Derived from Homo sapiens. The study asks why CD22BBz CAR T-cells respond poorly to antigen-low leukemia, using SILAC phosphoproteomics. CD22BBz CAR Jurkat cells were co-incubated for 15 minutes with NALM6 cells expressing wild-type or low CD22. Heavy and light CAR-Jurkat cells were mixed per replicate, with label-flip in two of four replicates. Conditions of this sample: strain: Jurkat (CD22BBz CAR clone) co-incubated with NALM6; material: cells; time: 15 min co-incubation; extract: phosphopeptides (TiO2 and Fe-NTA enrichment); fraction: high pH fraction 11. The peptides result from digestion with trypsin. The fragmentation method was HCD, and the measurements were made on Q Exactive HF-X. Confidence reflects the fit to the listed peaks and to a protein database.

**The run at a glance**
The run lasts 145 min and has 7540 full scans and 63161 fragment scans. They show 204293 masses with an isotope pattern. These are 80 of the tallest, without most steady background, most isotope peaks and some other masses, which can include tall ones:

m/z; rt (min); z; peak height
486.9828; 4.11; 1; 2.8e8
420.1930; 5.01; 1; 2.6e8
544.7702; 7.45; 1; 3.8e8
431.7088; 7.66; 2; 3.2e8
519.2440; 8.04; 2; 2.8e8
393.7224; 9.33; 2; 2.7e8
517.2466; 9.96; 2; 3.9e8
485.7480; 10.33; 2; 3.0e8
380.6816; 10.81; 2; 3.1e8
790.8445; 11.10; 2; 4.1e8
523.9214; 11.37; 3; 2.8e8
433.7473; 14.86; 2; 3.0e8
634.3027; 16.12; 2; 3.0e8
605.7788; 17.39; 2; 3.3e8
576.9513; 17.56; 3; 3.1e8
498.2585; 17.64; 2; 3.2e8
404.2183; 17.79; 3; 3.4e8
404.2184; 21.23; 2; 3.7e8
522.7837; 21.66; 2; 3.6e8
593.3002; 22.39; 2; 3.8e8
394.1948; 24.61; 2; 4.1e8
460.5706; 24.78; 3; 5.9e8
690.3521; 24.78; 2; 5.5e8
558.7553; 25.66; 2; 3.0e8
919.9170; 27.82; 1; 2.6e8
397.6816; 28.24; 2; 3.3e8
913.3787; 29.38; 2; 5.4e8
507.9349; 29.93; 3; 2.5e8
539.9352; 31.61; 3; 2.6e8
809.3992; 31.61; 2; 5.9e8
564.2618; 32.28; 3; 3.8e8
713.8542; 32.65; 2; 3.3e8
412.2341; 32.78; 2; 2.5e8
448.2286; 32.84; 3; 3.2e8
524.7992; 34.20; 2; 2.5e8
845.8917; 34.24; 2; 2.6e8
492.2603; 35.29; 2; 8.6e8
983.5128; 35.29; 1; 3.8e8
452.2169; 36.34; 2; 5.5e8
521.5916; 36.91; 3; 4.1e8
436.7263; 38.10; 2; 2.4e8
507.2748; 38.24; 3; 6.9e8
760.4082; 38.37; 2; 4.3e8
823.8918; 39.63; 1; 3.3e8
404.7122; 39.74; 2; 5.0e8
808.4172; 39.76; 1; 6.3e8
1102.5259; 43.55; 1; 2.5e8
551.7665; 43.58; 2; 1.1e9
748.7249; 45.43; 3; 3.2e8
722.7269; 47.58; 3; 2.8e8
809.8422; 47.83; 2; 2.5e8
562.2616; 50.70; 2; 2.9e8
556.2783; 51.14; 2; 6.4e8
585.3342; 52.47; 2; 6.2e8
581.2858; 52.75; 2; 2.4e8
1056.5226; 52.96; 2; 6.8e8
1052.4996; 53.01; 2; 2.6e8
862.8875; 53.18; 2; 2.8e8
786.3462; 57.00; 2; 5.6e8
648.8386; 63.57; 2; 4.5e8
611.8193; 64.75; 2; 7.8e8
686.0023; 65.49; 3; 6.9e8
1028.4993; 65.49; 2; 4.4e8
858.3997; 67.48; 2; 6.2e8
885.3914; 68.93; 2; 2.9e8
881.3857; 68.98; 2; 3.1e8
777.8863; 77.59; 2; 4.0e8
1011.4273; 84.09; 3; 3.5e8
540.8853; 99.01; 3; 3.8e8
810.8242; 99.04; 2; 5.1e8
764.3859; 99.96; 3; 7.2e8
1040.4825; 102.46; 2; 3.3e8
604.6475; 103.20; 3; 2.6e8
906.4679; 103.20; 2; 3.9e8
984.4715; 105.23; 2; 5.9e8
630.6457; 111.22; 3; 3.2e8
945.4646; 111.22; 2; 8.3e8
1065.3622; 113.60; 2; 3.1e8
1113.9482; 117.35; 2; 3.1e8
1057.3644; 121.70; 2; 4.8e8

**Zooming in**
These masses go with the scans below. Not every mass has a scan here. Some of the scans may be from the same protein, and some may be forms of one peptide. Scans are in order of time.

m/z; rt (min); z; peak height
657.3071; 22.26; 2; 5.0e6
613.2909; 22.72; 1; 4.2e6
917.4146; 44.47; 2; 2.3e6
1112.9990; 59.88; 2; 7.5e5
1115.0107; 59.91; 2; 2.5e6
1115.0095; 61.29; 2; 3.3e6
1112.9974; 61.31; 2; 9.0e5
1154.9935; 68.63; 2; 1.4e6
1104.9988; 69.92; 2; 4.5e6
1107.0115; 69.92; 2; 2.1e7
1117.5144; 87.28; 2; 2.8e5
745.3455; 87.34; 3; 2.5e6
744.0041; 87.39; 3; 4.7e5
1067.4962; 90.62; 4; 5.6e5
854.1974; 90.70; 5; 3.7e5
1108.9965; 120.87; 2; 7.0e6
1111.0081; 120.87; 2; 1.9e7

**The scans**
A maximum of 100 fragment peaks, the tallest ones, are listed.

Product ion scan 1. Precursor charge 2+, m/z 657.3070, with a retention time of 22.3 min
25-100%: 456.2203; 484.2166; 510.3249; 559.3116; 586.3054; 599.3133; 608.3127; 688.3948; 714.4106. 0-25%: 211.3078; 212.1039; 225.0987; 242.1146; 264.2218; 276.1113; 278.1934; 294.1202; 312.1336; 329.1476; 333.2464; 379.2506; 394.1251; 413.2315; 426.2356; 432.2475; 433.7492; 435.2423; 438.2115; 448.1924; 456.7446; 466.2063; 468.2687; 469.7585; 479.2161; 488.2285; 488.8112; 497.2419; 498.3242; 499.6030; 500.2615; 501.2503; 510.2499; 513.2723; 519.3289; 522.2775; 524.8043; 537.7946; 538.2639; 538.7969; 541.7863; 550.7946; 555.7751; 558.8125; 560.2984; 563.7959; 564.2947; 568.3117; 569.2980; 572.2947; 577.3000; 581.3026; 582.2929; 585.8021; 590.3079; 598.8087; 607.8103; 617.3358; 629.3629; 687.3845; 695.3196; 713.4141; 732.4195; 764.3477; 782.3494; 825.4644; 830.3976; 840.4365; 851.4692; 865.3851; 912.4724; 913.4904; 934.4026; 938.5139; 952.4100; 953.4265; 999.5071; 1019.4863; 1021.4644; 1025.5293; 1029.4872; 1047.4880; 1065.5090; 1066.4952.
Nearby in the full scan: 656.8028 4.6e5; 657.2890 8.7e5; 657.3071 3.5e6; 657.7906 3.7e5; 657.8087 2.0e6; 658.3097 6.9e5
Peak assignments: [(608.3127, "precursor-H3PO4^2+"), (484.2166, "b5"), (456.2203, "a5"), (732.4195, "y7-H3PO4"), (466.2063, "b5-H2O"), (830.3976, "y7"), (264.2218, "y2"), (952.4100, "b10-H3PO4"), (242.1146, "b3-H2O"), (522.2775, "y10-H3PO4^2+"), (329.1476, "b4-H2O"), (1065.5090, "b11-H3PO4"), (865.3851, "b9-H2O"), (435.2423, "y8-H3PO4^2+"), (312.1336, "internal SSH"), (333.2464, "y3-H3PO4"), (695.3196, "b7"), (782.3494, "b8"), (294.1202, "internal SSH-H2O")]
Interpretation: ATSSHPNSTS(+79.97)LK(+4.03)
Chance of being right: 75%
Lower-ranked matches: ATSSHPNST(+79.97)SLK(+4.03) [15%]
Protein: E3 ubiquitin/ISG15 ligase TRIM25 (TRIM25, Q14258)

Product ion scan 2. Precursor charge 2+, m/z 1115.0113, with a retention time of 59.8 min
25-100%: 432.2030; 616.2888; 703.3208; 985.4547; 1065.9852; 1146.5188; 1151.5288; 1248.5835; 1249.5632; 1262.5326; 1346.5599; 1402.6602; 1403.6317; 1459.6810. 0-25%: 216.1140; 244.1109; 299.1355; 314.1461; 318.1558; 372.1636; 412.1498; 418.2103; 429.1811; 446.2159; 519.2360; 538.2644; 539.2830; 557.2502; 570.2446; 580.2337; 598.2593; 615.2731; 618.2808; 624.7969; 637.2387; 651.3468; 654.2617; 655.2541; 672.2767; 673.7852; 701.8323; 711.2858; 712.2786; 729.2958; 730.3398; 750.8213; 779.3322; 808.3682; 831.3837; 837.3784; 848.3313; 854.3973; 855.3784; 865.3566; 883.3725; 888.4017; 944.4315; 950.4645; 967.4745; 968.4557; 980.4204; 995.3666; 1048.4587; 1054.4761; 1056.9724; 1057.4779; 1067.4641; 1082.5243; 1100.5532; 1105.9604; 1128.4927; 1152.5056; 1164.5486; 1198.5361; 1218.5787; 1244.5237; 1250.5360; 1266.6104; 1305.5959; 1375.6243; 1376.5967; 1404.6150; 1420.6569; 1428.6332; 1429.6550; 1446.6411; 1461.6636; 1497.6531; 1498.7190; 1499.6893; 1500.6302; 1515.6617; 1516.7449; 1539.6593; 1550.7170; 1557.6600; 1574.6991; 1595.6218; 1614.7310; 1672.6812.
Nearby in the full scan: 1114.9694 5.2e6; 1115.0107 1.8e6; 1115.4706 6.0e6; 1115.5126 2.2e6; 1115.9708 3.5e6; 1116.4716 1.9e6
Peak assignments: [(1262.5326, "y12"), (1500.6302, "y15-NH3"), (1164.5486, "y12-H3PO4"), (1614.7310, "y16"), (539.2830, "y5"), (299.1355, "b4-H2O"), (967.4745, "b11"), (1516.7449, "y16-H3PO4"), (950.4645, "b11-NH3"), (1244.5237, "y12-H2O"), (1375.6243, "y13"), (1428.6332, "y14-H2O"), (854.3973, "b10"), (750.8213, "y15-NH3^2+"), (615.2731, "b7"), (1446.6411, "y14"), (837.3784, "b10-NH3"), (1499.6893, "y15-H2O"), (995.3666, "y9")]
Interpretation: AASSPSNPAALPVASDSS(+79.97)PM(+15.99)GSK(+4.03)
Chance of being right: 55%
Lower-ranked matches: AASSPSNPAALPVASDS(+79.97)SPM(+15.99)GSK(+4.03) [15%]; AASSPSNPAALPVAS(+79.97)DSSPM(+15.99)GSK(+4.03) [10%]; something else [20%]
Protein: Retinoic acid-induced protein 1 (RAI1, Q7Z5J4)

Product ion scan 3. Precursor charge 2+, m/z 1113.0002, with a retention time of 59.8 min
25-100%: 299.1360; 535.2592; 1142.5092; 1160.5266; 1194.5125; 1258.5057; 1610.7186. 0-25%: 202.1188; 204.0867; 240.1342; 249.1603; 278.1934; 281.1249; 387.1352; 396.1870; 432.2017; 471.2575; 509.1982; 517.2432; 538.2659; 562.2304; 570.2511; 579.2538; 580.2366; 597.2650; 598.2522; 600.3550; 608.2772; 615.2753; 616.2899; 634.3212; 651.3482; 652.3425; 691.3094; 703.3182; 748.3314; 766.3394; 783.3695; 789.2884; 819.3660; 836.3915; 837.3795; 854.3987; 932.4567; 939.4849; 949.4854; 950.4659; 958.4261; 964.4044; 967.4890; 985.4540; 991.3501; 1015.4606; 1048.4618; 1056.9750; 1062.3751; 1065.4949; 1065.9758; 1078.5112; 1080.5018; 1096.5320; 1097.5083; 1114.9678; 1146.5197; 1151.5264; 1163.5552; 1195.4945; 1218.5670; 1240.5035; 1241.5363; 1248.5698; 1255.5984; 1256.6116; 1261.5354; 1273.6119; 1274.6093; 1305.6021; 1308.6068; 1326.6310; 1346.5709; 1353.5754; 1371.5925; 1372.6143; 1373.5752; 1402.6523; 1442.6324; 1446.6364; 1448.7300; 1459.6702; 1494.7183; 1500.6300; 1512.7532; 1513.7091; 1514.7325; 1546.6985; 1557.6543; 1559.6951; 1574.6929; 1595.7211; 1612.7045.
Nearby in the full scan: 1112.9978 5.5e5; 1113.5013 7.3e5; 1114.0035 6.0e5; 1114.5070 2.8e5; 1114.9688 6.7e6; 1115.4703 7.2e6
Peak assignments: [(1258.5057, "y12"), (1160.5266, "y12-H3PO4"), (1610.7186, "y16"), (299.1360, "b4-H2O"), (535.2592, "y5"), (1194.5125, "y12-CH4SO"), (967.4890, "b11"), (1512.7532, "y16-H3PO4"), (1240.5035, "y12-H2O"), (1371.5925, "y13"), (538.2659, "internal PSNPAA"), (950.4659, "b11-NH3"), (837.3795, "b10-NH3"), (854.3987, "b10"), (615.2753, "b7"), (949.4854, "b11-H2O"), (1062.3751, "y10"), (1442.6324, "y14"), (598.2522, "b7-NH3"), (836.3915, "b10-H2O"), (597.2650, "b7-H2O"), (991.3501, "y9"), (766.3394, "b9-NH3"), (691.3094, "y7-H3PO4"), (471.2575, "y5-CH4SO"), (396.1870, "b5-H2O"), (748.3314, "y15-H2O^2+"), (789.2884, "y7"), (964.4044, "y10-H3PO4"), (1274.6093, "y13-H3PO4 iso1"), (1273.6119, "y13-H3PO4"), (1353.5754, "y13-H2O"), (240.1342, "internal PAA"), (783.3695, "b9"), (517.2432, "y5-H2O"), (202.1188, "a3")]
Interpretation: AASSPSNPAALPVASDSS(+79.97)PM(+15.99)GSK
Chance of being right: 70%
Lower-ranked matches: AASSPSNPAALPVASDS(+79.97)SPM(+15.99)GSK [15%]; something else [15%]
Protein: Retinoic acid-induced protein 1 (RAI1, Q7Z5J4)

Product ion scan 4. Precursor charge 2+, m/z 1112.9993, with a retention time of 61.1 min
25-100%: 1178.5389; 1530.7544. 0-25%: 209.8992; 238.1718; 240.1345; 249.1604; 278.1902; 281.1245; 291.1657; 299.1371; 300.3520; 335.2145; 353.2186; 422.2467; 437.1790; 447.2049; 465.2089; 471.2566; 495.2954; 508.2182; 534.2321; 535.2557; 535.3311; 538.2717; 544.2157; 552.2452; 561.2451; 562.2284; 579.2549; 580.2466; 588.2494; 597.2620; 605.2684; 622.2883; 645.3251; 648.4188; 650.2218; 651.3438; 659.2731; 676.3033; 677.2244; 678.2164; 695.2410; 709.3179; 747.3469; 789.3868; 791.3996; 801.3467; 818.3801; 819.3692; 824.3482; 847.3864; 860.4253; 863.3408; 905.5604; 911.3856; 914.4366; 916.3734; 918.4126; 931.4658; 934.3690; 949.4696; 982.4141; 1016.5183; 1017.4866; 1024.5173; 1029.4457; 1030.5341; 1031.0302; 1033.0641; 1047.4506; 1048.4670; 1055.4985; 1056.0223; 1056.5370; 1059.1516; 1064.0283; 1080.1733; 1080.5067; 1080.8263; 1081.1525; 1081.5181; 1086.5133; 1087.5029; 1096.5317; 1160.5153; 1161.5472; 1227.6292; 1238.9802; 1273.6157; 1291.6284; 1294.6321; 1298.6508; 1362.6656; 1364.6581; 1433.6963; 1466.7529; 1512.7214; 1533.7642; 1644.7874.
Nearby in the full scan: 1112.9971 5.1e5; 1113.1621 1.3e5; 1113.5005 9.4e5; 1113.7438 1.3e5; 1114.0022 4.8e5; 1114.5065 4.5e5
Peak assignments: [(1178.5389, "y12"), (1530.7544, "y16"), (1291.6284, "y13"), (1466.7529, "y16-CH4SO"), (535.2557, "y5"), (1362.6656, "y14"), (709.3179, "y7"), (695.2410, "b7"), (982.4141, "y10"), (1227.6292, "y13-CH4SO"), (911.3856, "y9"), (1047.4506, "b11"), (299.1371, "b4-H3PO4"), (471.2566, "y5-CH4SO"), (934.3690, "b10"), (1160.5153, "y12-H2O"), (597.2620, "b7-H3PO4"), (1029.4457, "b11-H2O"), (918.4126, "y10-CH4SO"), (605.2684, "y6-NH3"), (824.3482, "y8"), (240.1345, "internal PAA"), (622.2883, "y6"), (677.2244, "b7-H2O"), (353.2186, "internal PAAL"), (1433.6963, "y15"), (949.4696, "b11-H3PO4"), (847.3864, "y9-CH4SO"), (1512.7214, "y16-H2O"), (678.2164, "b7-NH3"), (863.3408, "b9"), (645.3251, "y7-CH4SO"), (916.3734, "b10-H2O"), (291.1657, "y3"), (1273.6157, "y13-H2O"), (1644.7874, "y17"), (1017.4866, "y11-CH4SO")]
Interpretation: AASS(+79.97)PSNPAALPVASDSSPM(+15.99)GSK
Chance of being right: 80%
Lower-ranked matches: AAS(+79.97)SPSNPAALPVASDSSPM(+15.99)GSK [15%]
Protein: Retinoic acid-induced protein 1 (RAI1, Q7Z5J4)

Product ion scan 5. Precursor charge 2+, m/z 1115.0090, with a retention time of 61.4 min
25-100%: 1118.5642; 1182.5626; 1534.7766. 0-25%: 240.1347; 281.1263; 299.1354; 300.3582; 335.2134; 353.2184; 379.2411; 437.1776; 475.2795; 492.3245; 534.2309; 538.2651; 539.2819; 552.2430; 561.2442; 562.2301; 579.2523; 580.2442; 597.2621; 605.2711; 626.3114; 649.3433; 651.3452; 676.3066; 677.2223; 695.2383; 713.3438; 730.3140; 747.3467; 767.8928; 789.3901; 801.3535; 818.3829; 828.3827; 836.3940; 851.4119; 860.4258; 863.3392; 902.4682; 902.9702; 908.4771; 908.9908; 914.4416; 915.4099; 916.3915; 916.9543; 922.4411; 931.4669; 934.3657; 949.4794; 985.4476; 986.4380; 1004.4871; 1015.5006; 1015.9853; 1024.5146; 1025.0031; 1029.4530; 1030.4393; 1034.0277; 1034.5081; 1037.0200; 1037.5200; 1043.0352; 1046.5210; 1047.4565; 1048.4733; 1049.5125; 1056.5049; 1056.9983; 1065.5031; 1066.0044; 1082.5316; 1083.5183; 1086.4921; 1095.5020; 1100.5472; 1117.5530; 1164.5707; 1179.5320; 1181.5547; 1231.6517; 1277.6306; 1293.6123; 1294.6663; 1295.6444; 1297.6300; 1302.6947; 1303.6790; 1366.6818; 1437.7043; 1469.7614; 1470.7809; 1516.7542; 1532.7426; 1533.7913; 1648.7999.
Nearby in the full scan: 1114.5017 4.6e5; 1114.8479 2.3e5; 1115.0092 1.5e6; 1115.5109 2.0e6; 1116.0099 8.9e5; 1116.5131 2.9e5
Peak assignments: [(1182.5626, "y12"), (1534.7766, "y16"), (1118.5642, "y12-CH4SO"), (1295.6444, "y13"), (1470.7809, "y16-CH4SO"), (539.2819, "y5"), (1366.6818, "y14"), (986.4380, "y10"), (915.4099, "y9"), (695.2383, "b7"), (1231.6517, "y13-CH4SO"), (713.3438, "y7"), (1047.4565, "b11"), (1066.0044, "precursor-H3PO4^2+"), (299.1354, "b4-H3PO4"), (922.4411, "y10-CH4SO"), (934.3657, "b10"), (538.2651, "internal PSNPAA"), (828.3827, "y8"), (597.2621, "b7-H3PO4"), (1046.5210, "b12-H3PO4"), (475.2795, "y5-CH4SO"), (1437.7043, "y15"), (1030.4393, "b11-NH3"), (1029.4530, "b11-H2O"), (1303.6790, "b15-H3PO4"), (626.3114, "y6"), (240.1347, "internal PAA"), (916.9543, "y19^2+"), (677.2223, "b7-H2O"), (353.2184, "internal PAAL"), (1648.7999, "y17"), (836.3940, "b10-H3PO4"), (649.3433, "y7-CH4SO"), (767.8928, "y16^2+"), (1277.6306, "y13-H2O"), (949.4794, "b11-H3PO4"), (1516.7542, "y16-H2O"), (863.3392, "b9")]
Interpretation: AASS(+79.97)PSNPAALPVASDSSPM(+15.99)GSK(+4.03)
Chance of being right: 80%
Lower-ranked matches: AAS(+79.97)SPSNPAALPVASDSSPM(+15.99)GSK(+4.03) [15%]
Protein: Retinoic acid-induced protein 1 (RAI1, Q7Z5J4)

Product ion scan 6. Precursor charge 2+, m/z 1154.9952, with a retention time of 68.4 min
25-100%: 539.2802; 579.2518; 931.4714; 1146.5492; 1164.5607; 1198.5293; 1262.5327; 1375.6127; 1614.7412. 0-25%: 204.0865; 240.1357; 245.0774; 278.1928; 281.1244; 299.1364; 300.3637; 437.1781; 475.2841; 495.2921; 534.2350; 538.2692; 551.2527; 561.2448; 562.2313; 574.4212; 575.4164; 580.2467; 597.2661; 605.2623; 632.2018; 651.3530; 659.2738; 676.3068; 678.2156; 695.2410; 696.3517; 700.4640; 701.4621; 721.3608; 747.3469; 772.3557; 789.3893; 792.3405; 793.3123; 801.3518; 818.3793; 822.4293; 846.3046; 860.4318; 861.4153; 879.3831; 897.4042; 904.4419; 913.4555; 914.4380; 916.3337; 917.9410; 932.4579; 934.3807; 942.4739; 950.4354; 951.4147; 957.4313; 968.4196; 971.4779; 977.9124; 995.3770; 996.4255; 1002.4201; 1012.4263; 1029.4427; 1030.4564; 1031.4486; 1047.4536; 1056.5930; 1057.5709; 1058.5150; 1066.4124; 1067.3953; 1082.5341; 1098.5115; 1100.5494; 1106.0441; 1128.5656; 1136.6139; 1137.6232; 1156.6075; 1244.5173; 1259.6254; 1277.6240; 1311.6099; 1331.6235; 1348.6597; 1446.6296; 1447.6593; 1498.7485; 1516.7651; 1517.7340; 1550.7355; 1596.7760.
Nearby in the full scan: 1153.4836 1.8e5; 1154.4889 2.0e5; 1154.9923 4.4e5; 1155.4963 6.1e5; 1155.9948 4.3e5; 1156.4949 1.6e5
Peak assignments: [(1262.5327, "y12"), (1164.5607, "y12-H3PO4"), (539.2802, "y5"), (1614.7412, "y16"), (1198.5293, "y12-CH4SO"), (1375.6127, "y13"), (1516.7651, "y16-H3PO4"), (1244.5173, "y12-H2O"), (1066.4124, "y10"), (1047.4536, "b11"), (695.2410, "b7"), (995.3770, "y9"), (1277.6240, "y13-H3PO4"), (793.3123, "y7"), (597.2661, "b7-H3PO4"), (1550.7355, "y16-CH4SO"), (299.1364, "b4-H3PO4"), (846.3046, "b9-NH3"), (1311.6099, "y13-CH4SO"), (897.4042, "y9-H3PO4"), (678.2156, "b7-NH3"), (240.1357, "internal PAA"), (1029.4427, "b11-H2O"), (475.2841, "y5-CH4SO")]
Interpretation: AASS(+79.97)PSNPAALPVASDSS(+79.97)PM(+15.99)GSK(+4.03)
Chance of being right: 60%
Lower-ranked matches: AASS(+79.97)PSNPAALPVASDS(+79.97)SPM(+15.99)GSK(+4.03) [15%]; AAS(+79.97)SPSNPAALPVASDSS(+79.97)PM(+15.99)GSK(+4.03) [10%]; something else [15%]
Protein: Retinoic acid-induced protein 1 (RAI1, Q7Z5J4)

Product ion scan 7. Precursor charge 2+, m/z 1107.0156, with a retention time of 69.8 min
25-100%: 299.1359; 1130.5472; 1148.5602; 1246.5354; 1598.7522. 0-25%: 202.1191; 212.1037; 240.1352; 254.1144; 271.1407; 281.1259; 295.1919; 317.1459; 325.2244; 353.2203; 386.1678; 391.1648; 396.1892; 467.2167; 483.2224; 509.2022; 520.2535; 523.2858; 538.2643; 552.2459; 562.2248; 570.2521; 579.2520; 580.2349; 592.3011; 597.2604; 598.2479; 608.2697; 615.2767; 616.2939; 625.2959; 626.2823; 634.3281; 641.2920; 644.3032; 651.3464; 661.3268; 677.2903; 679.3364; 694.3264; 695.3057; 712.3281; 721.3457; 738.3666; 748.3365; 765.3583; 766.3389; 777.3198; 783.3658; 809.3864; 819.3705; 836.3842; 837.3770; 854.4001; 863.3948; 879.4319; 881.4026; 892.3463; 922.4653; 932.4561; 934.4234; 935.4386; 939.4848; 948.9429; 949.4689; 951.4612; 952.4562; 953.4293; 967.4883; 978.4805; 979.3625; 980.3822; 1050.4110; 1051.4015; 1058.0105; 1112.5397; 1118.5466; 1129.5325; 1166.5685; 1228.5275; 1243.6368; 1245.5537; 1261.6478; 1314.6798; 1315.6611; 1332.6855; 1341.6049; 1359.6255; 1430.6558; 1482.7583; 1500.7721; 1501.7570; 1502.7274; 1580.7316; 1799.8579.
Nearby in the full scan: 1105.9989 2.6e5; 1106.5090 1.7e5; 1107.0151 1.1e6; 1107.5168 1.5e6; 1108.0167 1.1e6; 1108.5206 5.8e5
Peak assignments: [(1246.5354, "y12"), (1148.5602, "y12-H3PO4"), (1598.7522, "y16"), (299.1359, "b4-H2O"), (523.2858, "y5"), (1359.6255, "y13"), (1500.7721, "y16-H3PO4"), (967.4883, "b11"), (1050.4110, "y10"), (949.4689, "b11-H2O"), (1430.6558, "y14"), (1228.5275, "y12-H2O"), (837.3770, "b10-NH3"), (598.2479, "b7-NH3"), (854.4001, "b10"), (777.3198, "y7"), (1261.6478, "y13-H3PO4"), (679.3364, "y7-H3PO4"), (538.2643, "internal PSNPAA"), (615.2767, "b7"), (766.3389, "b9-NH3"), (240.1352, "internal PAA"), (836.3842, "b10-H2O"), (1332.6855, "y14-H3PO4"), (353.2203, "internal PAAL"), (783.3658, "b9"), (597.2604, "b7-H2O"), (1580.7316, "y16-H2O"), (948.9429, "y19^2+"), (295.1919, "y3"), (396.1892, "b5-H2O"), (1341.6049, "y13-H2O"), (881.4026, "y9-H3PO4"), (212.1037, "b3-H2O"), (765.3583, "b9-H2O"), (386.1678, "internal SPSN"), (712.3281, "b8"), (892.3463, "y8"), (592.3011, "y6-H3PO4"), (202.1191, "a3"), (695.3057, "b8-NH3"), (317.1459, "b4"), (483.2224, "b6-H2O")]
Interpretation: AASSPSNPAALPVASDSS(+79.97)PMGSK(+4.03)
Chance of being right: 85%
Lower-ranked matches: AASSPSNPAALPVASDS(+79.97)SPMGSK(+4.03) [10%]
Protein: Retinoic acid-induced protein 1 (RAI1, Q7Z5J4)

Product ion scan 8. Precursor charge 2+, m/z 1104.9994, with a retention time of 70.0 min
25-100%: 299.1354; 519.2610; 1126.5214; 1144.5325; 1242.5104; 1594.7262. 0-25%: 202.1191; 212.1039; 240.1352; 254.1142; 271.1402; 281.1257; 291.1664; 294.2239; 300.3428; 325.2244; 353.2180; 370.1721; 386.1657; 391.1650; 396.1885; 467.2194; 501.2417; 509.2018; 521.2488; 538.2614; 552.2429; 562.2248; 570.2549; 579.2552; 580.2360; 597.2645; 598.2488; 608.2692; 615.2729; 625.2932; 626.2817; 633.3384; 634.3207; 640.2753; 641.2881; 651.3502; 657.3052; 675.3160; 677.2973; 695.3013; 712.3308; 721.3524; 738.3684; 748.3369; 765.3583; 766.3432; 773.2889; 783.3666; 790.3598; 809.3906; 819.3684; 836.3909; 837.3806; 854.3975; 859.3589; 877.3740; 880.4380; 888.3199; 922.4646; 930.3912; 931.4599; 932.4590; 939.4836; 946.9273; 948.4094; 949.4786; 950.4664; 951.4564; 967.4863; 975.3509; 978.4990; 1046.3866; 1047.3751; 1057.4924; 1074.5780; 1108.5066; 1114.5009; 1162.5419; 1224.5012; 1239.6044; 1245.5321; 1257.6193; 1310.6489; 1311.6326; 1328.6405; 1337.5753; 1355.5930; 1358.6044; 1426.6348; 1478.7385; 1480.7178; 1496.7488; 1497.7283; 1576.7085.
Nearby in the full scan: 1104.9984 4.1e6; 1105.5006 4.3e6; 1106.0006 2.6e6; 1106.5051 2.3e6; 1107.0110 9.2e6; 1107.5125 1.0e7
Against scan 7, this peptide measures about 4.03 Da lighter. Recurring here: scan 7's b7, b8, b9, b10 and b11. Moved by the same mass: that scan's y3 to 291.1664, y5 to 519.2610, y7 to 773.2889, y8 to 888.3199, y10 to 1046.3866.
Peak assignments: [(1242.5104, "y12"), (1144.5325, "y12-H3PO4"), (1594.7262, "y16"), (299.1354, "b4-H2O"), (519.2610, "y5"), (1355.5930, "y13"), (1496.7488, "y16-H3PO4"), (967.4863, "b11"), (1224.5012, "y12-H2O"), (854.3975, "b10"), (1046.3866, "y10"), (1426.6348, "y14"), (1257.6193, "y13-H3PO4"), (975.3509, "y9"), (837.3806, "b10-NH3"), (950.4664, "b11-NH3"), (598.2488, "b7-NH3"), (773.2889, "y7"), (615.2729, "b7"), (949.4786, "b11-H2O"), (538.2614, "internal PSNPAA"), (766.3432, "b9-NH3"), (597.2645, "b7-H2O"), (675.3160, "y7-H3PO4"), (836.3909, "b10-H2O"), (353.2180, "internal PAAL"), (240.1352, "internal PAA"), (783.3666, "b9"), (291.1664, "y3"), (948.4094, "y10-H3PO4"), (695.3013, "b8-NH3"), (765.3583, "b9-H2O"), (877.3740, "y9-H3PO4"), (1576.7085, "y16-H2O"), (1337.5753, "y13-H2O"), (396.1885, "b5-H2O"), (386.1657, "internal SPSN"), (946.9273, "y19^2+"), (888.3199, "y8"), (212.1039, "b3-H2O"), (712.3308, "b8"), (202.1191, "a3"), (370.1721, "internal SNPA")]
Interpretation: AASSPSNPAALPVASDSS(+79.97)PMGSK
Chance of being right: 80%
Lower-ranked matches: AASSPSNPAALPVASDS(+79.97)SPMGSK [15%]
Protein: Retinoic acid-induced protein 1 (RAI1, Q7Z5J4)

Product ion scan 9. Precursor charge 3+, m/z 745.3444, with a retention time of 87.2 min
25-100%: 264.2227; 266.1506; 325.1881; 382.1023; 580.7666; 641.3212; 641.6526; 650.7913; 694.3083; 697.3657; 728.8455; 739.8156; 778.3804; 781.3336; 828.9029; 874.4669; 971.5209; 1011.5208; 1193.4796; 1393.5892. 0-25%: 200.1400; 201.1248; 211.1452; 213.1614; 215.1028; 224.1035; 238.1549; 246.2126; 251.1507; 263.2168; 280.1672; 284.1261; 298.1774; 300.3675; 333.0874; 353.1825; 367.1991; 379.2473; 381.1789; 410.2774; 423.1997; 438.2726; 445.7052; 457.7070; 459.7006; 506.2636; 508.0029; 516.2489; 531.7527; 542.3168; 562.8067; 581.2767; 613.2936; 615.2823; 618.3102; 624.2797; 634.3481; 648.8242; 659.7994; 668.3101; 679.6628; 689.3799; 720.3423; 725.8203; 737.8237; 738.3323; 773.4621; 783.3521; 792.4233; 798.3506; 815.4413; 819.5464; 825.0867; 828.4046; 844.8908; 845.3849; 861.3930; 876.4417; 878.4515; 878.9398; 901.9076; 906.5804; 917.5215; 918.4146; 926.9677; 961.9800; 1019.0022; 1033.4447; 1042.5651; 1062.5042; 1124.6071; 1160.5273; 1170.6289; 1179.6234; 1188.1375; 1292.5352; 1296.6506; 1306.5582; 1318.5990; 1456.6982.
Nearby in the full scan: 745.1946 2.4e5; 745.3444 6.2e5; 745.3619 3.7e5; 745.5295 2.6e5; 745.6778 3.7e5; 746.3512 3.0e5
Peak assignments: [(828.9029, "y14^2+"), (264.2227, "y2"), (728.8455, "y12^2+"), (874.4669, "y7"), (778.3804, "y13^2+"), (1011.5208, "y8"), (382.1023, "b3"), (1456.6982, "y12"), (562.8067, "y9^2+"), (215.1028, "b2"), (506.2636, "y8^2+"), (926.9677, "y16^2+"), (1296.6506, "y11"), (333.0874, "internal C(+57.02)GD"), (618.3102, "y16^3+"), (381.1789, "b4-H3PO4"), (284.1261, "b3-H3PO4"), (1019.0022, "y18-H3PO4^2+"), (648.8242, "y11^2+"), (379.2473, "y3"), (1124.6071, "y9"), (1033.4447, "b18-H2O^2+"), (689.3799, "y5"), (423.1997, "internal GDIH"), (280.1672, "internal PVT-H2O"), (720.3423, "y12-NH3^2+"), (298.1774, "internal PVT"), (542.3168, "y4"), (246.2126, "y2-H2O")]
Interpretation: VDS(+79.97)PVTVC(+57.02)GDIHGQFYDLK(+4.03)
Chance of being right: 99%
Lower-ranked matches: none in contention
Protein: Serine/threonine-protein phosphatase 4 catalytic subunit (PPP4C, P60510)

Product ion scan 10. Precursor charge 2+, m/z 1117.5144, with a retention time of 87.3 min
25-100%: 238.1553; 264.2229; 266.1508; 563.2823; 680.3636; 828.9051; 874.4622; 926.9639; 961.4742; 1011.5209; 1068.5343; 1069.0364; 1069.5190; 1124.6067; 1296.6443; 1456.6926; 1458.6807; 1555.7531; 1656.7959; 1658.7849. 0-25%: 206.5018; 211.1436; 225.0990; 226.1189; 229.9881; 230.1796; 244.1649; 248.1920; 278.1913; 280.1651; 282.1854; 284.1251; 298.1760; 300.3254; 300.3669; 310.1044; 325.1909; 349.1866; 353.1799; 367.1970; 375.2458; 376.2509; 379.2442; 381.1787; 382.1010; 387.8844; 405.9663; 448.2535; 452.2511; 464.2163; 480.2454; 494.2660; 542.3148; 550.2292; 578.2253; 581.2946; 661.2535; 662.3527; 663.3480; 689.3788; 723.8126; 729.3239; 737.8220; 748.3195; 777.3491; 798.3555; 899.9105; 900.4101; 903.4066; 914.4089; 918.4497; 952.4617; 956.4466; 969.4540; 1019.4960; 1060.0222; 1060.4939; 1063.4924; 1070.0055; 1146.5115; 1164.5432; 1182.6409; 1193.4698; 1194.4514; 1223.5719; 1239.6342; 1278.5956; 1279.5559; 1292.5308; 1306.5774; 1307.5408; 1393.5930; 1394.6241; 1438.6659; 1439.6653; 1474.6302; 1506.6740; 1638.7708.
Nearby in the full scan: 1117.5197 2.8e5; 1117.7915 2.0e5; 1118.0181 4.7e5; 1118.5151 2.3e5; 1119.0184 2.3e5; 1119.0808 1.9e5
Same neutral mass as scan 9, at another charge and at about the same time. Recurring here: scan 9's y5, y7, y8, y9, y11, y12, y14^2+ and y16^2+.
Peak assignments: [(1456.6926, "y12"), (1656.7959, "y14"), (926.9639, "y16^2+"), (1069.0364, "precursor-H3PO4^2+ iso1"), (874.4622, "y7"), (1011.5209, "y8"), (264.2229, "y2"), (961.4742, "y17-H3PO4^2+"), (1296.6443, "y11"), (1555.7531, "y13"), (1068.5343, "precursor-H3PO4^2+"), (828.9051, "y14^2+"), (1124.6067, "y9"), (680.3636, "b7-H3PO4"), (379.2442, "y3"), (550.2292, "a5"), (581.2946, "b6-H3PO4"), (480.2454, "b5-H3PO4"), (1439.6653, "y12-NH3"), (381.1787, "b4-H3PO4"), (382.1010, "b3"), (661.2535, "b6-H2O"), (542.3148, "y4"), (284.1251, "b3-H3PO4"), (689.3788, "y5"), (1239.6342, "y10"), (1438.6659, "y12-H2O"), (918.4497, "y16-NH3^2+"), (298.1760, "internal PVT"), (280.1651, "internal PVT-H2O"), (578.2253, "b5")]
Interpretation: VDS(+79.97)PVTVC(+57.02)GDIHGQFYDLK(+4.03)
Chance of being right: 99%
Lower-ranked matches: none in contention
Protein: Serine/threonine-protein phosphatase 4 catalytic subunit (PPP4C, P60510)

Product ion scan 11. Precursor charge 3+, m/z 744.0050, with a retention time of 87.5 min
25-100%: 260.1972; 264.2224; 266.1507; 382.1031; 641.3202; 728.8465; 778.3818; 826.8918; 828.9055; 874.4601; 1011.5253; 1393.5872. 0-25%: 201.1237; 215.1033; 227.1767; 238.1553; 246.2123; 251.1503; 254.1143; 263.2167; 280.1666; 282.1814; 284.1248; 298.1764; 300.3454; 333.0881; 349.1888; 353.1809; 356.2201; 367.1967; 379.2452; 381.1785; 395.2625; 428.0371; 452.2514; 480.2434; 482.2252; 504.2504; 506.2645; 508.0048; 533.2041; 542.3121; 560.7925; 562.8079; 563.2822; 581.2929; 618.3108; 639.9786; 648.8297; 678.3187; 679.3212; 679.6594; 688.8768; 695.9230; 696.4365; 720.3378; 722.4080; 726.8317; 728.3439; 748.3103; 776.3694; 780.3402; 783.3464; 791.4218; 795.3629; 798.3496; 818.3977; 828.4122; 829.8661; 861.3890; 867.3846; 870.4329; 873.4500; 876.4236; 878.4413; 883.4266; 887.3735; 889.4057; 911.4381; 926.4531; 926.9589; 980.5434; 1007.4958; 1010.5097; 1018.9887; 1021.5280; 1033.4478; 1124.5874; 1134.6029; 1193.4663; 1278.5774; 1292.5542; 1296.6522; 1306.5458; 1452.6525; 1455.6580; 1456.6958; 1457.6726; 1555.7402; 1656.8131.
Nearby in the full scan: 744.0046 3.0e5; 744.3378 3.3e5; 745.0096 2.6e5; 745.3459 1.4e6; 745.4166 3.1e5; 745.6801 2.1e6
Compared with scan 9, the neutral mass is about 4.02 Da lighter. The peaks in common include that scan's b2 and b3. Moved by the same mass, divided by the ion's charge: that scan's y2 to 260.1972, y7 to 870.4329, y8 to 1007.4958, y8^2+ to 504.2504, y9^2+ to 560.7925.
Peak assignments: [(260.1972, "y2"), (826.8918, "y14^2+"), (382.1031, "b3"), (726.8317, "y12^2+"), (215.1033, "b2"), (870.4329, "y7"), (1007.4958, "y8"), (284.1248, "b3-H3PO4"), (776.3694, "y13^2+"), (381.1785, "b4-H3PO4"), (876.4236, "y15^2+"), (1452.6525, "y12"), (581.2929, "b6-H3PO4"), (560.7925, "y9^2+"), (1033.4478, "b18-H2O^2+"), (618.3108, "y10^2+"), (504.2504, "y8^2+"), (480.2434, "b5-H3PO4")]
Interpretation: VDS(+79.97)PVTVC(+57.02)GDIHGQFYDLK
Chance of being right: 99%
Lower-ranked matches: none in contention
Protein: Serine/threonine-protein phosphatase 4 catalytic subunit (PPP4C, P60510)

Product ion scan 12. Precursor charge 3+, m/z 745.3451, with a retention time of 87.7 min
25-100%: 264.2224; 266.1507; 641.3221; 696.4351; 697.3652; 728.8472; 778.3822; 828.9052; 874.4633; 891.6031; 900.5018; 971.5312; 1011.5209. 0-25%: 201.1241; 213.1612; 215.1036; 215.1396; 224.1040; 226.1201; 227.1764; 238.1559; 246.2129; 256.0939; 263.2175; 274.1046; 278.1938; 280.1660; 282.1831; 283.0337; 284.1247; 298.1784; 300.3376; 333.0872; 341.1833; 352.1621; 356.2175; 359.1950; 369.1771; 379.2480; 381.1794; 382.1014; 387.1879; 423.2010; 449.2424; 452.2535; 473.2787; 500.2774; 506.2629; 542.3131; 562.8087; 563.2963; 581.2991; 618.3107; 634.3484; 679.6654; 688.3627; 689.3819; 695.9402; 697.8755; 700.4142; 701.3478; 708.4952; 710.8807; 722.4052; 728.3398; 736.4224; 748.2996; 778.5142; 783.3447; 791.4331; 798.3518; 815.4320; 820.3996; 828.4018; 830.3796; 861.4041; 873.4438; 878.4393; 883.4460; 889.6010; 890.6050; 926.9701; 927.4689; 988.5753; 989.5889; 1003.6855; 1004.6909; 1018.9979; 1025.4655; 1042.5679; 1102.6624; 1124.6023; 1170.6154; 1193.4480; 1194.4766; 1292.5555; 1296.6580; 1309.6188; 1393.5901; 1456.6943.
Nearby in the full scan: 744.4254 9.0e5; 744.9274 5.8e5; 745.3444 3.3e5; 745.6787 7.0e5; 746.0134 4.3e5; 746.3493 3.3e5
Same neutral mass as scan 10, at another charge and at about the same time. The peaks in common include scan 10's y5, y7, y8, y9, y11, y12, y14^2+ and y16^2+.
Peak assignments: [(828.9052, "y14^2+"), (264.2224, "y2"), (728.8472, "y12^2+"), (874.4633, "y7"), (1011.5209, "y8"), (778.3822, "y13^2+"), (382.1014, "b3"), (878.4393, "y15^2+"), (927.4689, "y16^2+ iso1"), (284.1247, "b3-H3PO4"), (562.8087, "y9^2+"), (1456.6943, "y12"), (215.1036, "b2"), (381.1794, "b4-H3PO4"), (1296.6580, "y11"), (506.2629, "y8^2+"), (926.9701, "y16^2+"), (423.2010, "internal GDIH"), (333.0872, "internal C(+57.02)GD"), (379.2480, "y3"), (1124.6023, "y9"), (689.3819, "y5"), (581.2991, "b6-H3PO4"), (618.3107, "y16^3+"), (1018.9979, "y18-H3PO4^2+"), (246.2129, "y2-H2O"), (820.3996, "y14-NH3^2+"), (542.3131, "y4"), (280.1660, "internal PVT-H2O"), (298.1784, "internal PVT")]
Interpretation: VDS(+79.97)PVTVC(+57.02)GDIHGQFYDLK(+4.03)
Chance of being right: 99%
Lower-ranked matches: none in contention
Protein: Serine/threonine-protein phosphatase 4 catalytic subunit (PPP4C, P60510)

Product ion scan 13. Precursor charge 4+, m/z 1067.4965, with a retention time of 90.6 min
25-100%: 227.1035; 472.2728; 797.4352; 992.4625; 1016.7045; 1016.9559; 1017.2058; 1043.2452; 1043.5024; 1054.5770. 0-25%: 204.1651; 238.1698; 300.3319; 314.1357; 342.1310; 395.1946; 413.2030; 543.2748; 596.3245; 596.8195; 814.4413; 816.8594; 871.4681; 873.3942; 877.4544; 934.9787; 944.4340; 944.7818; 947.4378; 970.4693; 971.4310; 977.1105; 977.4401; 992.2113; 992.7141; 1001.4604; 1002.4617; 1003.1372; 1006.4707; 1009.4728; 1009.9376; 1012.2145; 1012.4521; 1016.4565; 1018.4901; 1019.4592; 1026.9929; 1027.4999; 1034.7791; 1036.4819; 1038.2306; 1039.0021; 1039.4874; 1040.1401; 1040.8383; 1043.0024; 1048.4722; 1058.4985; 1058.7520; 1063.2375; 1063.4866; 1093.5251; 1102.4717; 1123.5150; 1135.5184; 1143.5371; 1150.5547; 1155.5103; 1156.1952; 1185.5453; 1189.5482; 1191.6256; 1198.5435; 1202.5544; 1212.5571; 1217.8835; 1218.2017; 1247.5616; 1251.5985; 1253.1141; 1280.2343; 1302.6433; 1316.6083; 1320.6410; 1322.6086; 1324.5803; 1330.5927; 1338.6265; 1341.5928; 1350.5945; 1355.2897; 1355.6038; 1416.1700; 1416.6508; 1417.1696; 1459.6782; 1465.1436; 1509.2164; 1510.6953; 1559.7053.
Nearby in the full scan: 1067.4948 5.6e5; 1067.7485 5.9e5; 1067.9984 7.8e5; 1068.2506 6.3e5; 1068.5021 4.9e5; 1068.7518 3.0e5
Peak assignments: [(1016.9559, "y37^4+ iso1"), (1017.2058, "y37^4+ iso2"), (1016.7045, "y37^4+"), (1054.5770, "y10"), (797.4352, "y7"), (1043.5024, "precursor-H3PO4^4+ iso2"), (472.2728, "y4"), (1043.2452, "precursor-H3PO4^4+ iso1"), (1191.6256, "y11"), (977.4401, "y26^3+ iso1"), (204.1651, "b2"), (314.1357, "internal PES"), (1338.6265, "b13"), (1063.4866, "precursor-NH3^4+ iso1"), (934.9787, "y17^2+"), (596.3245, "y11^2+"), (1416.6508, "y25^2+"), (1027.4999, "y19-H3PO4^2+ iso1"), (1150.5547, "b11"), (1416.1700, "y26-H3PO4^2+"), (1459.6782, "y27-H3PO4^2+"), (1063.2375, "precursor-NH3^4+"), (413.2030, "internal PESV"), (1043.0024, "precursor-H3PO4^4+"), (1465.1436, "y26^2+"), (977.1105, "y26^3+"), (947.4378, "b9-NH3"), (1251.5985, "b12"), (1350.5945, "y24-NH3^2+"), (877.4544, "y16^2+"), (238.1698, "y2"), (1217.8835, "y33^3+"), (1355.2897, "y37^3+"), (1093.5251, "b21-H3PO4^2+"), (1026.9929, "y19-H3PO4^2+"), (1320.6410, "b13-H2O")]
Interpretation: AK(+4.03)PESVSTC(+57.02)SVTSPDDMSTK(+4.03)S(+79.97)DDSFQSLHGSLPLDSFSK(+4.03)
Chance of being right: 30%
Lower-ranked matches: AK(+4.03)PES(+79.97)VSTC(+57.02)SVTSPDDMSTK(+4.03)SDDSFQSLHGSLPLDSFSK(+4.03) [15%]; AK(+4.03)PESVSTC(+57.02)SVTS(+79.97)PDDMSTK(+4.03)SDDSFQSLHGSLPLDSFSK(+4.03) [10%]; AK(+4.03)PESVS(+79.97)TC(+57.02)SVTSPDDMSTK(+4.03)SDDSFQSLHGSLPLDSFSK(+4.03) [10%]; something else [35%]
Protein: Retinoic acid-induced protein 1 (RAI1, Q7Z5J4), if the peptide is right

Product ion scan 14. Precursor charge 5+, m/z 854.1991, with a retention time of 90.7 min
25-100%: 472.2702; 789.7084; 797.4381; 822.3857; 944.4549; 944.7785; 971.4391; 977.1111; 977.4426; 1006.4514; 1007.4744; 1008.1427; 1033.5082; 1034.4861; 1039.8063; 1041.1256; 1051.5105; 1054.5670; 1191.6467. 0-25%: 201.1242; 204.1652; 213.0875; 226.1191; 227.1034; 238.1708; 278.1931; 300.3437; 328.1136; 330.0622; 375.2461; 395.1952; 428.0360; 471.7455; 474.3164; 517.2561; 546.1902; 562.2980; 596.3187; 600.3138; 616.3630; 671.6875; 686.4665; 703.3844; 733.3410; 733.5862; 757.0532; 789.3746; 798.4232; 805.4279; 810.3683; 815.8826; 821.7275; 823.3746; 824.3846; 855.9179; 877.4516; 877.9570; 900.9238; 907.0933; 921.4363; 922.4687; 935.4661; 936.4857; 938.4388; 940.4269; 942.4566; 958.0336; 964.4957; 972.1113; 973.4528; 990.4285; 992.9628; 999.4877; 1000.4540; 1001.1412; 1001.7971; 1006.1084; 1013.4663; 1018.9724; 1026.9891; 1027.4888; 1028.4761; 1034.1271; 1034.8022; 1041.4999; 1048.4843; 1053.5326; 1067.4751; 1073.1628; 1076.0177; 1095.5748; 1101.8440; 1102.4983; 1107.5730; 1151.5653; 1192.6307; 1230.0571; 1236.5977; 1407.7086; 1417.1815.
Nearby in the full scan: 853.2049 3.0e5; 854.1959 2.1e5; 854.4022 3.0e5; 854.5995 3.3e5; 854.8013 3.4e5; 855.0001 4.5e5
Peak assignments: [(1006.4514, "y27^3+ iso1"), (1054.5670, "y10"), (1039.8063, "y28^3+"), (1051.5105, "b10"), (1033.5082, "b10-H2O"), (1034.4861, "b10-NH3"), (472.2702, "y4"), (1191.6467, "y11"), (797.4381, "y7"), (1027.4888, "y19-NH3^2+"), (204.1652, "b2"), (596.3187, "y11^2+"), (1006.1084, "y27^3+"), (877.9570, "y16^2+ iso1"), (824.3846, "b16-H3PO4^2+"), (1026.9891, "y19-H2O^2+"), (877.4516, "y16^2+"), (328.1136, "internal PDD"), (616.3630, "b6"), (238.1708, "y2"), (703.3844, "b7"), (546.1902, "internal PDDMS"), (1101.8440, "y30^3+"), (517.2561, "b10-H2O^2+")]
Interpretation: AK(+4.03)PESVSTC(+57.02)SVTS(+79.97)PDDMSTK(+4.03)SDDSFQSLHGSLPLDSFSK(+4.03)
Chance of being right: 65%
Lower-ranked matches: AK(+4.03)PESVSTC(+57.02)SVT(+79.97)SPDDMSTK(+4.03)SDDSFQSLHGSLPLDSFSK(+4.03) [10%]; something else [25%]
Protein: Retinoic acid-induced protein 1 (RAI1, Q7Z5J4), if the peptide is right

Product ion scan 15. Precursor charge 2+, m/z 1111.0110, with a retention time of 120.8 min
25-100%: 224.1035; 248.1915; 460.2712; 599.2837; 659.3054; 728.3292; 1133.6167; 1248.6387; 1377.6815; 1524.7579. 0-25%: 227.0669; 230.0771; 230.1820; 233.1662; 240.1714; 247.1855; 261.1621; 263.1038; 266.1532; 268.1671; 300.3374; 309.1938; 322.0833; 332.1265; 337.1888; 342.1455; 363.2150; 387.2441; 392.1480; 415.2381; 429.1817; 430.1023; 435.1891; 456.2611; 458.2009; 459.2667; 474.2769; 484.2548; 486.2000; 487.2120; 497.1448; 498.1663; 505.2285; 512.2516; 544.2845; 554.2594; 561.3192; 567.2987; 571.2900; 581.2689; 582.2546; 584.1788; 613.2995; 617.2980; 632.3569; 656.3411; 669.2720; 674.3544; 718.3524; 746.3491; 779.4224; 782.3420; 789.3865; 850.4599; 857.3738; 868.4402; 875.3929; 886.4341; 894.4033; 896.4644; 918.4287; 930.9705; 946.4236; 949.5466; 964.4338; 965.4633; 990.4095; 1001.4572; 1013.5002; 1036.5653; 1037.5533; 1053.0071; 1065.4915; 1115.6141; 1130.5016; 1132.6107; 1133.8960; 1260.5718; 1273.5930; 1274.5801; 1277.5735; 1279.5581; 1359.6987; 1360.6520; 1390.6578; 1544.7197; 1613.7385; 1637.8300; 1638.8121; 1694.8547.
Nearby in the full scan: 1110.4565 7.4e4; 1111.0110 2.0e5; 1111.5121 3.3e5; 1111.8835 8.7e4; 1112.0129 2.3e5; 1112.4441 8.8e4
Peak assignments: [(1133.6167, "y11"), (248.1915, "y2"), (1524.7579, "y14"), (460.2712, "y4"), (1377.6815, "y13"), (1248.6387, "y12"), (599.2837, "b6-H3PO4"), (659.3054, "internal PGLFED"), (746.3491, "b7-H3PO4"), (896.4644, "y17^2+"), (850.4599, "y8"), (561.3192, "y5"), (930.9705, "y18-H3PO4^2+"), (779.4224, "y7"), (632.3569, "y6"), (486.2000, "b5-H3PO4"), (268.1671, "internal PGL"), (1637.8300, "y15"), (584.1788, "b5"), (875.3929, "b8-H3PO4"), (230.1820, "y2-H2O"), (1694.8547, "y16"), (430.1023, "b3"), (261.1621, "internal LF"), (1036.5653, "y10"), (544.2845, "y5-NH3"), (332.1265, "b3-H3PO4"), (1115.6141, "y11-H2O"), (233.1662, "internal LF-CO"), (1359.6987, "y13-H2O"), (1273.5930, "b12-H3PO4"), (505.2285, "internal LFED"), (415.2381, "internal PGLF"), (263.1038, "b2"), (949.5466, "y9"), (1360.6520, "y13-NH3"), (990.4095, "b9-H3PO4"), (322.0833, "internal S(+79.97)PG"), (429.1817, "b4-H3PO4"), (392.1480, "internal FED"), (363.2150, "y3")]
Interpretation: DFS(+79.97)PGLFEDPSVAFATPDPK(+4.03)
Chance of being right: 99%
Lower-ranked matches: none in contention
Protein: Retinoic acid-induced protein 1 (RAI1, Q7Z5J4)

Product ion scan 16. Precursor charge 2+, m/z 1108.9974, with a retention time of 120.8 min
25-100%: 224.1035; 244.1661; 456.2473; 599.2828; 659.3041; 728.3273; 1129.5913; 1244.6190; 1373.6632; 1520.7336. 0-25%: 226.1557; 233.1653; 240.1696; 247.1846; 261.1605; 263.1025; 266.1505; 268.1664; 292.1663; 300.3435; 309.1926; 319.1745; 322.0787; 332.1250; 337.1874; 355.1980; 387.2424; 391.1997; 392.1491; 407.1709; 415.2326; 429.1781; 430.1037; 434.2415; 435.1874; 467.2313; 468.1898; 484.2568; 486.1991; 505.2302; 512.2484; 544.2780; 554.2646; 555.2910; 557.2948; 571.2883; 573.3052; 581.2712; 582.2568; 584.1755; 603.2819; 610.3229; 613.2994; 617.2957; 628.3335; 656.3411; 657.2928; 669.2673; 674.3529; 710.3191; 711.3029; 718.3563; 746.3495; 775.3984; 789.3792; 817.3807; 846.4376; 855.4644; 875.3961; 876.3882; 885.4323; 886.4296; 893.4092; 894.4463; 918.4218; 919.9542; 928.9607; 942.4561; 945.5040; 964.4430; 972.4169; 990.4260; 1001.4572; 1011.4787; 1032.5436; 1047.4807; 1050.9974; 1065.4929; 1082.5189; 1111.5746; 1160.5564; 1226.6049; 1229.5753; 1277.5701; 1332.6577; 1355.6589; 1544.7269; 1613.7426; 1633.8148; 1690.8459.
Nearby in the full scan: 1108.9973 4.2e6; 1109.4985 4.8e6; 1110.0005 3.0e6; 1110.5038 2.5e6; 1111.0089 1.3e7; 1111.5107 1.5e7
Compared with scan 15, this peptide measures about 4.03 Da lighter. Shared peaks include that scan's b2, b3 and b5. Shifted by that mass: that scan's y2 to 244.1661, y4 to 456.2473, y5 to 557.2948, y6 to 628.3335, y7 to 775.3984.
Peak assignments: [(1129.5913, "y11"), (244.1661, "y2"), (1520.7336, "y14"), (456.2473, "y4"), (1373.6632, "y13"), (1244.6190, "y12"), (599.2828, "b6-H3PO4"), (659.3041, "internal PGLFED"), (846.4376, "y8"), (746.3495, "b7-H3PO4"), (894.4463, "y17^2+"), (557.2948, "y5"), (928.9607, "y18-H3PO4^2+"), (775.3984, "y7"), (628.3335, "y6"), (486.1991, "b5-H3PO4"), (1633.8148, "y15"), (875.3961, "b8-H3PO4"), (268.1664, "internal PGL"), (584.1755, "b5"), (226.1557, "y2-H2O"), (332.1250, "b3-H3PO4"), (544.2780, "internal PGLFE"), (430.1037, "b3"), (392.1491, "internal FED"), (1690.8459, "y16"), (1111.5746, "y11-H2O"), (261.1605, "internal LF"), (1355.6589, "y13-H2O"), (233.1653, "internal LF-CO"), (990.4260, "b9-H3PO4"), (505.2302, "internal LFED"), (429.1781, "b4-H3PO4"), (322.0787, "internal S(+79.97)PG"), (263.1025, "b2"), (1032.5436, "y10"), (573.3052, "internal PSVAFA"), (945.5040, "y9"), (610.3229, "y6-H2O"), (391.1997, "internal AFAT"), (355.1980, "internal PSVA"), (415.2326, "internal PGLF"), (1226.6049, "y12-H2O"), (885.4323, "y17-H2O^2+")]
Interpretation: DFS(+79.97)PGLFEDPSVAFATPDPK
Chance of being right: 99%
Lower-ranked matches: none in contention
Protein: Retinoic acid-induced protein 1 (RAI1, Q7Z5J4)

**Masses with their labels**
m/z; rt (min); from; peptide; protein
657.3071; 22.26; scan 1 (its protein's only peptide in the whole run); ATSSHPNSTS(+79.97)LK(+4.03) (site uncertain); TRIM25 (rests on one peptide)
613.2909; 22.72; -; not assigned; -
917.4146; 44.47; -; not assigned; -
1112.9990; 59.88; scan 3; AASSPSNPAALPVASDSS(+79.97)PM(+15.99)GSK (site uncertain); RAI1
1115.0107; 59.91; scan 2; AASSPSNPAALPVASDSS(+79.97)PM(+15.99)GSK(+4.03) (site uncertain); RAI1
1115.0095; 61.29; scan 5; AASS(+79.97)PSNPAALPVASDSSPM(+15.99)GSK(+4.03) (site uncertain); RAI1
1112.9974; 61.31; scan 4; AASS(+79.97)PSNPAALPVASDSSPM(+15.99)GSK (site uncertain); RAI1
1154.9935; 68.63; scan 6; AASS(+79.97)PSNPAALPVASDSS(+79.97)PM(+15.99)GSK(+4.03) (site uncertain); RAI1
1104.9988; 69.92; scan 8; AASSPSNPAALPVASDSS(+79.97)PMGSK (site uncertain); RAI1
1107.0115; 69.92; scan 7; AASSPSNPAALPVASDSS(+79.97)PMGSK(+4.03) (site uncertain); RAI1
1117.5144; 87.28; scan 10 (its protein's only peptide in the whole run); VDS(+79.97)PVTVC(+57.02)GDIHGQFYDLK(+4.03); PPP4C (rests on one peptide)
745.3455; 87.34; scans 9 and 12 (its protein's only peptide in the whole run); VDS(+79.97)PVTVC(+57.02)GDIHGQFYDLK(+4.03); PPP4C (rests on one peptide)
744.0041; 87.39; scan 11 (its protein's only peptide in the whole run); VDS(+79.97)PVTVC(+57.02)GDIHGQFYDLK; PPP4C (rests on one peptide)
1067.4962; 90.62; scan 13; AK(+4.03)PESVSTC(+57.02)SVTSPDDMSTK(+4.03)S(+79.97)DDSFQSLHGSLPLDSFSK(+4.03) (only a guess); RAI1, if the peptide is right
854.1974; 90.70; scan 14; AK(+4.03)PESVSTC(+57.02)SVTS(+79.97)PDDMSTK(+4.03)SDDSFQSLHGSLPLDSFSK(+4.03) (uncertain); RAI1, if the peptide is right
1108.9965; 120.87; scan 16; DFS(+79.97)PGLFEDPSVAFATPDPK; RAI1
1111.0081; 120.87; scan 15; DFS(+79.97)PGLFEDPSVAFATPDPK(+4.03); RAI1

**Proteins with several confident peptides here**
- Scans 2, 3, 4, 5, 6, 7, 8, 15 and 16: 2 peptides of Retinoic acid-induced protein 1 (RAI1, Q7Z5J4). These scans cover residues 681-700 and 1105-1127 of its 1906 residues. Scans 13 and 14 may belong here too.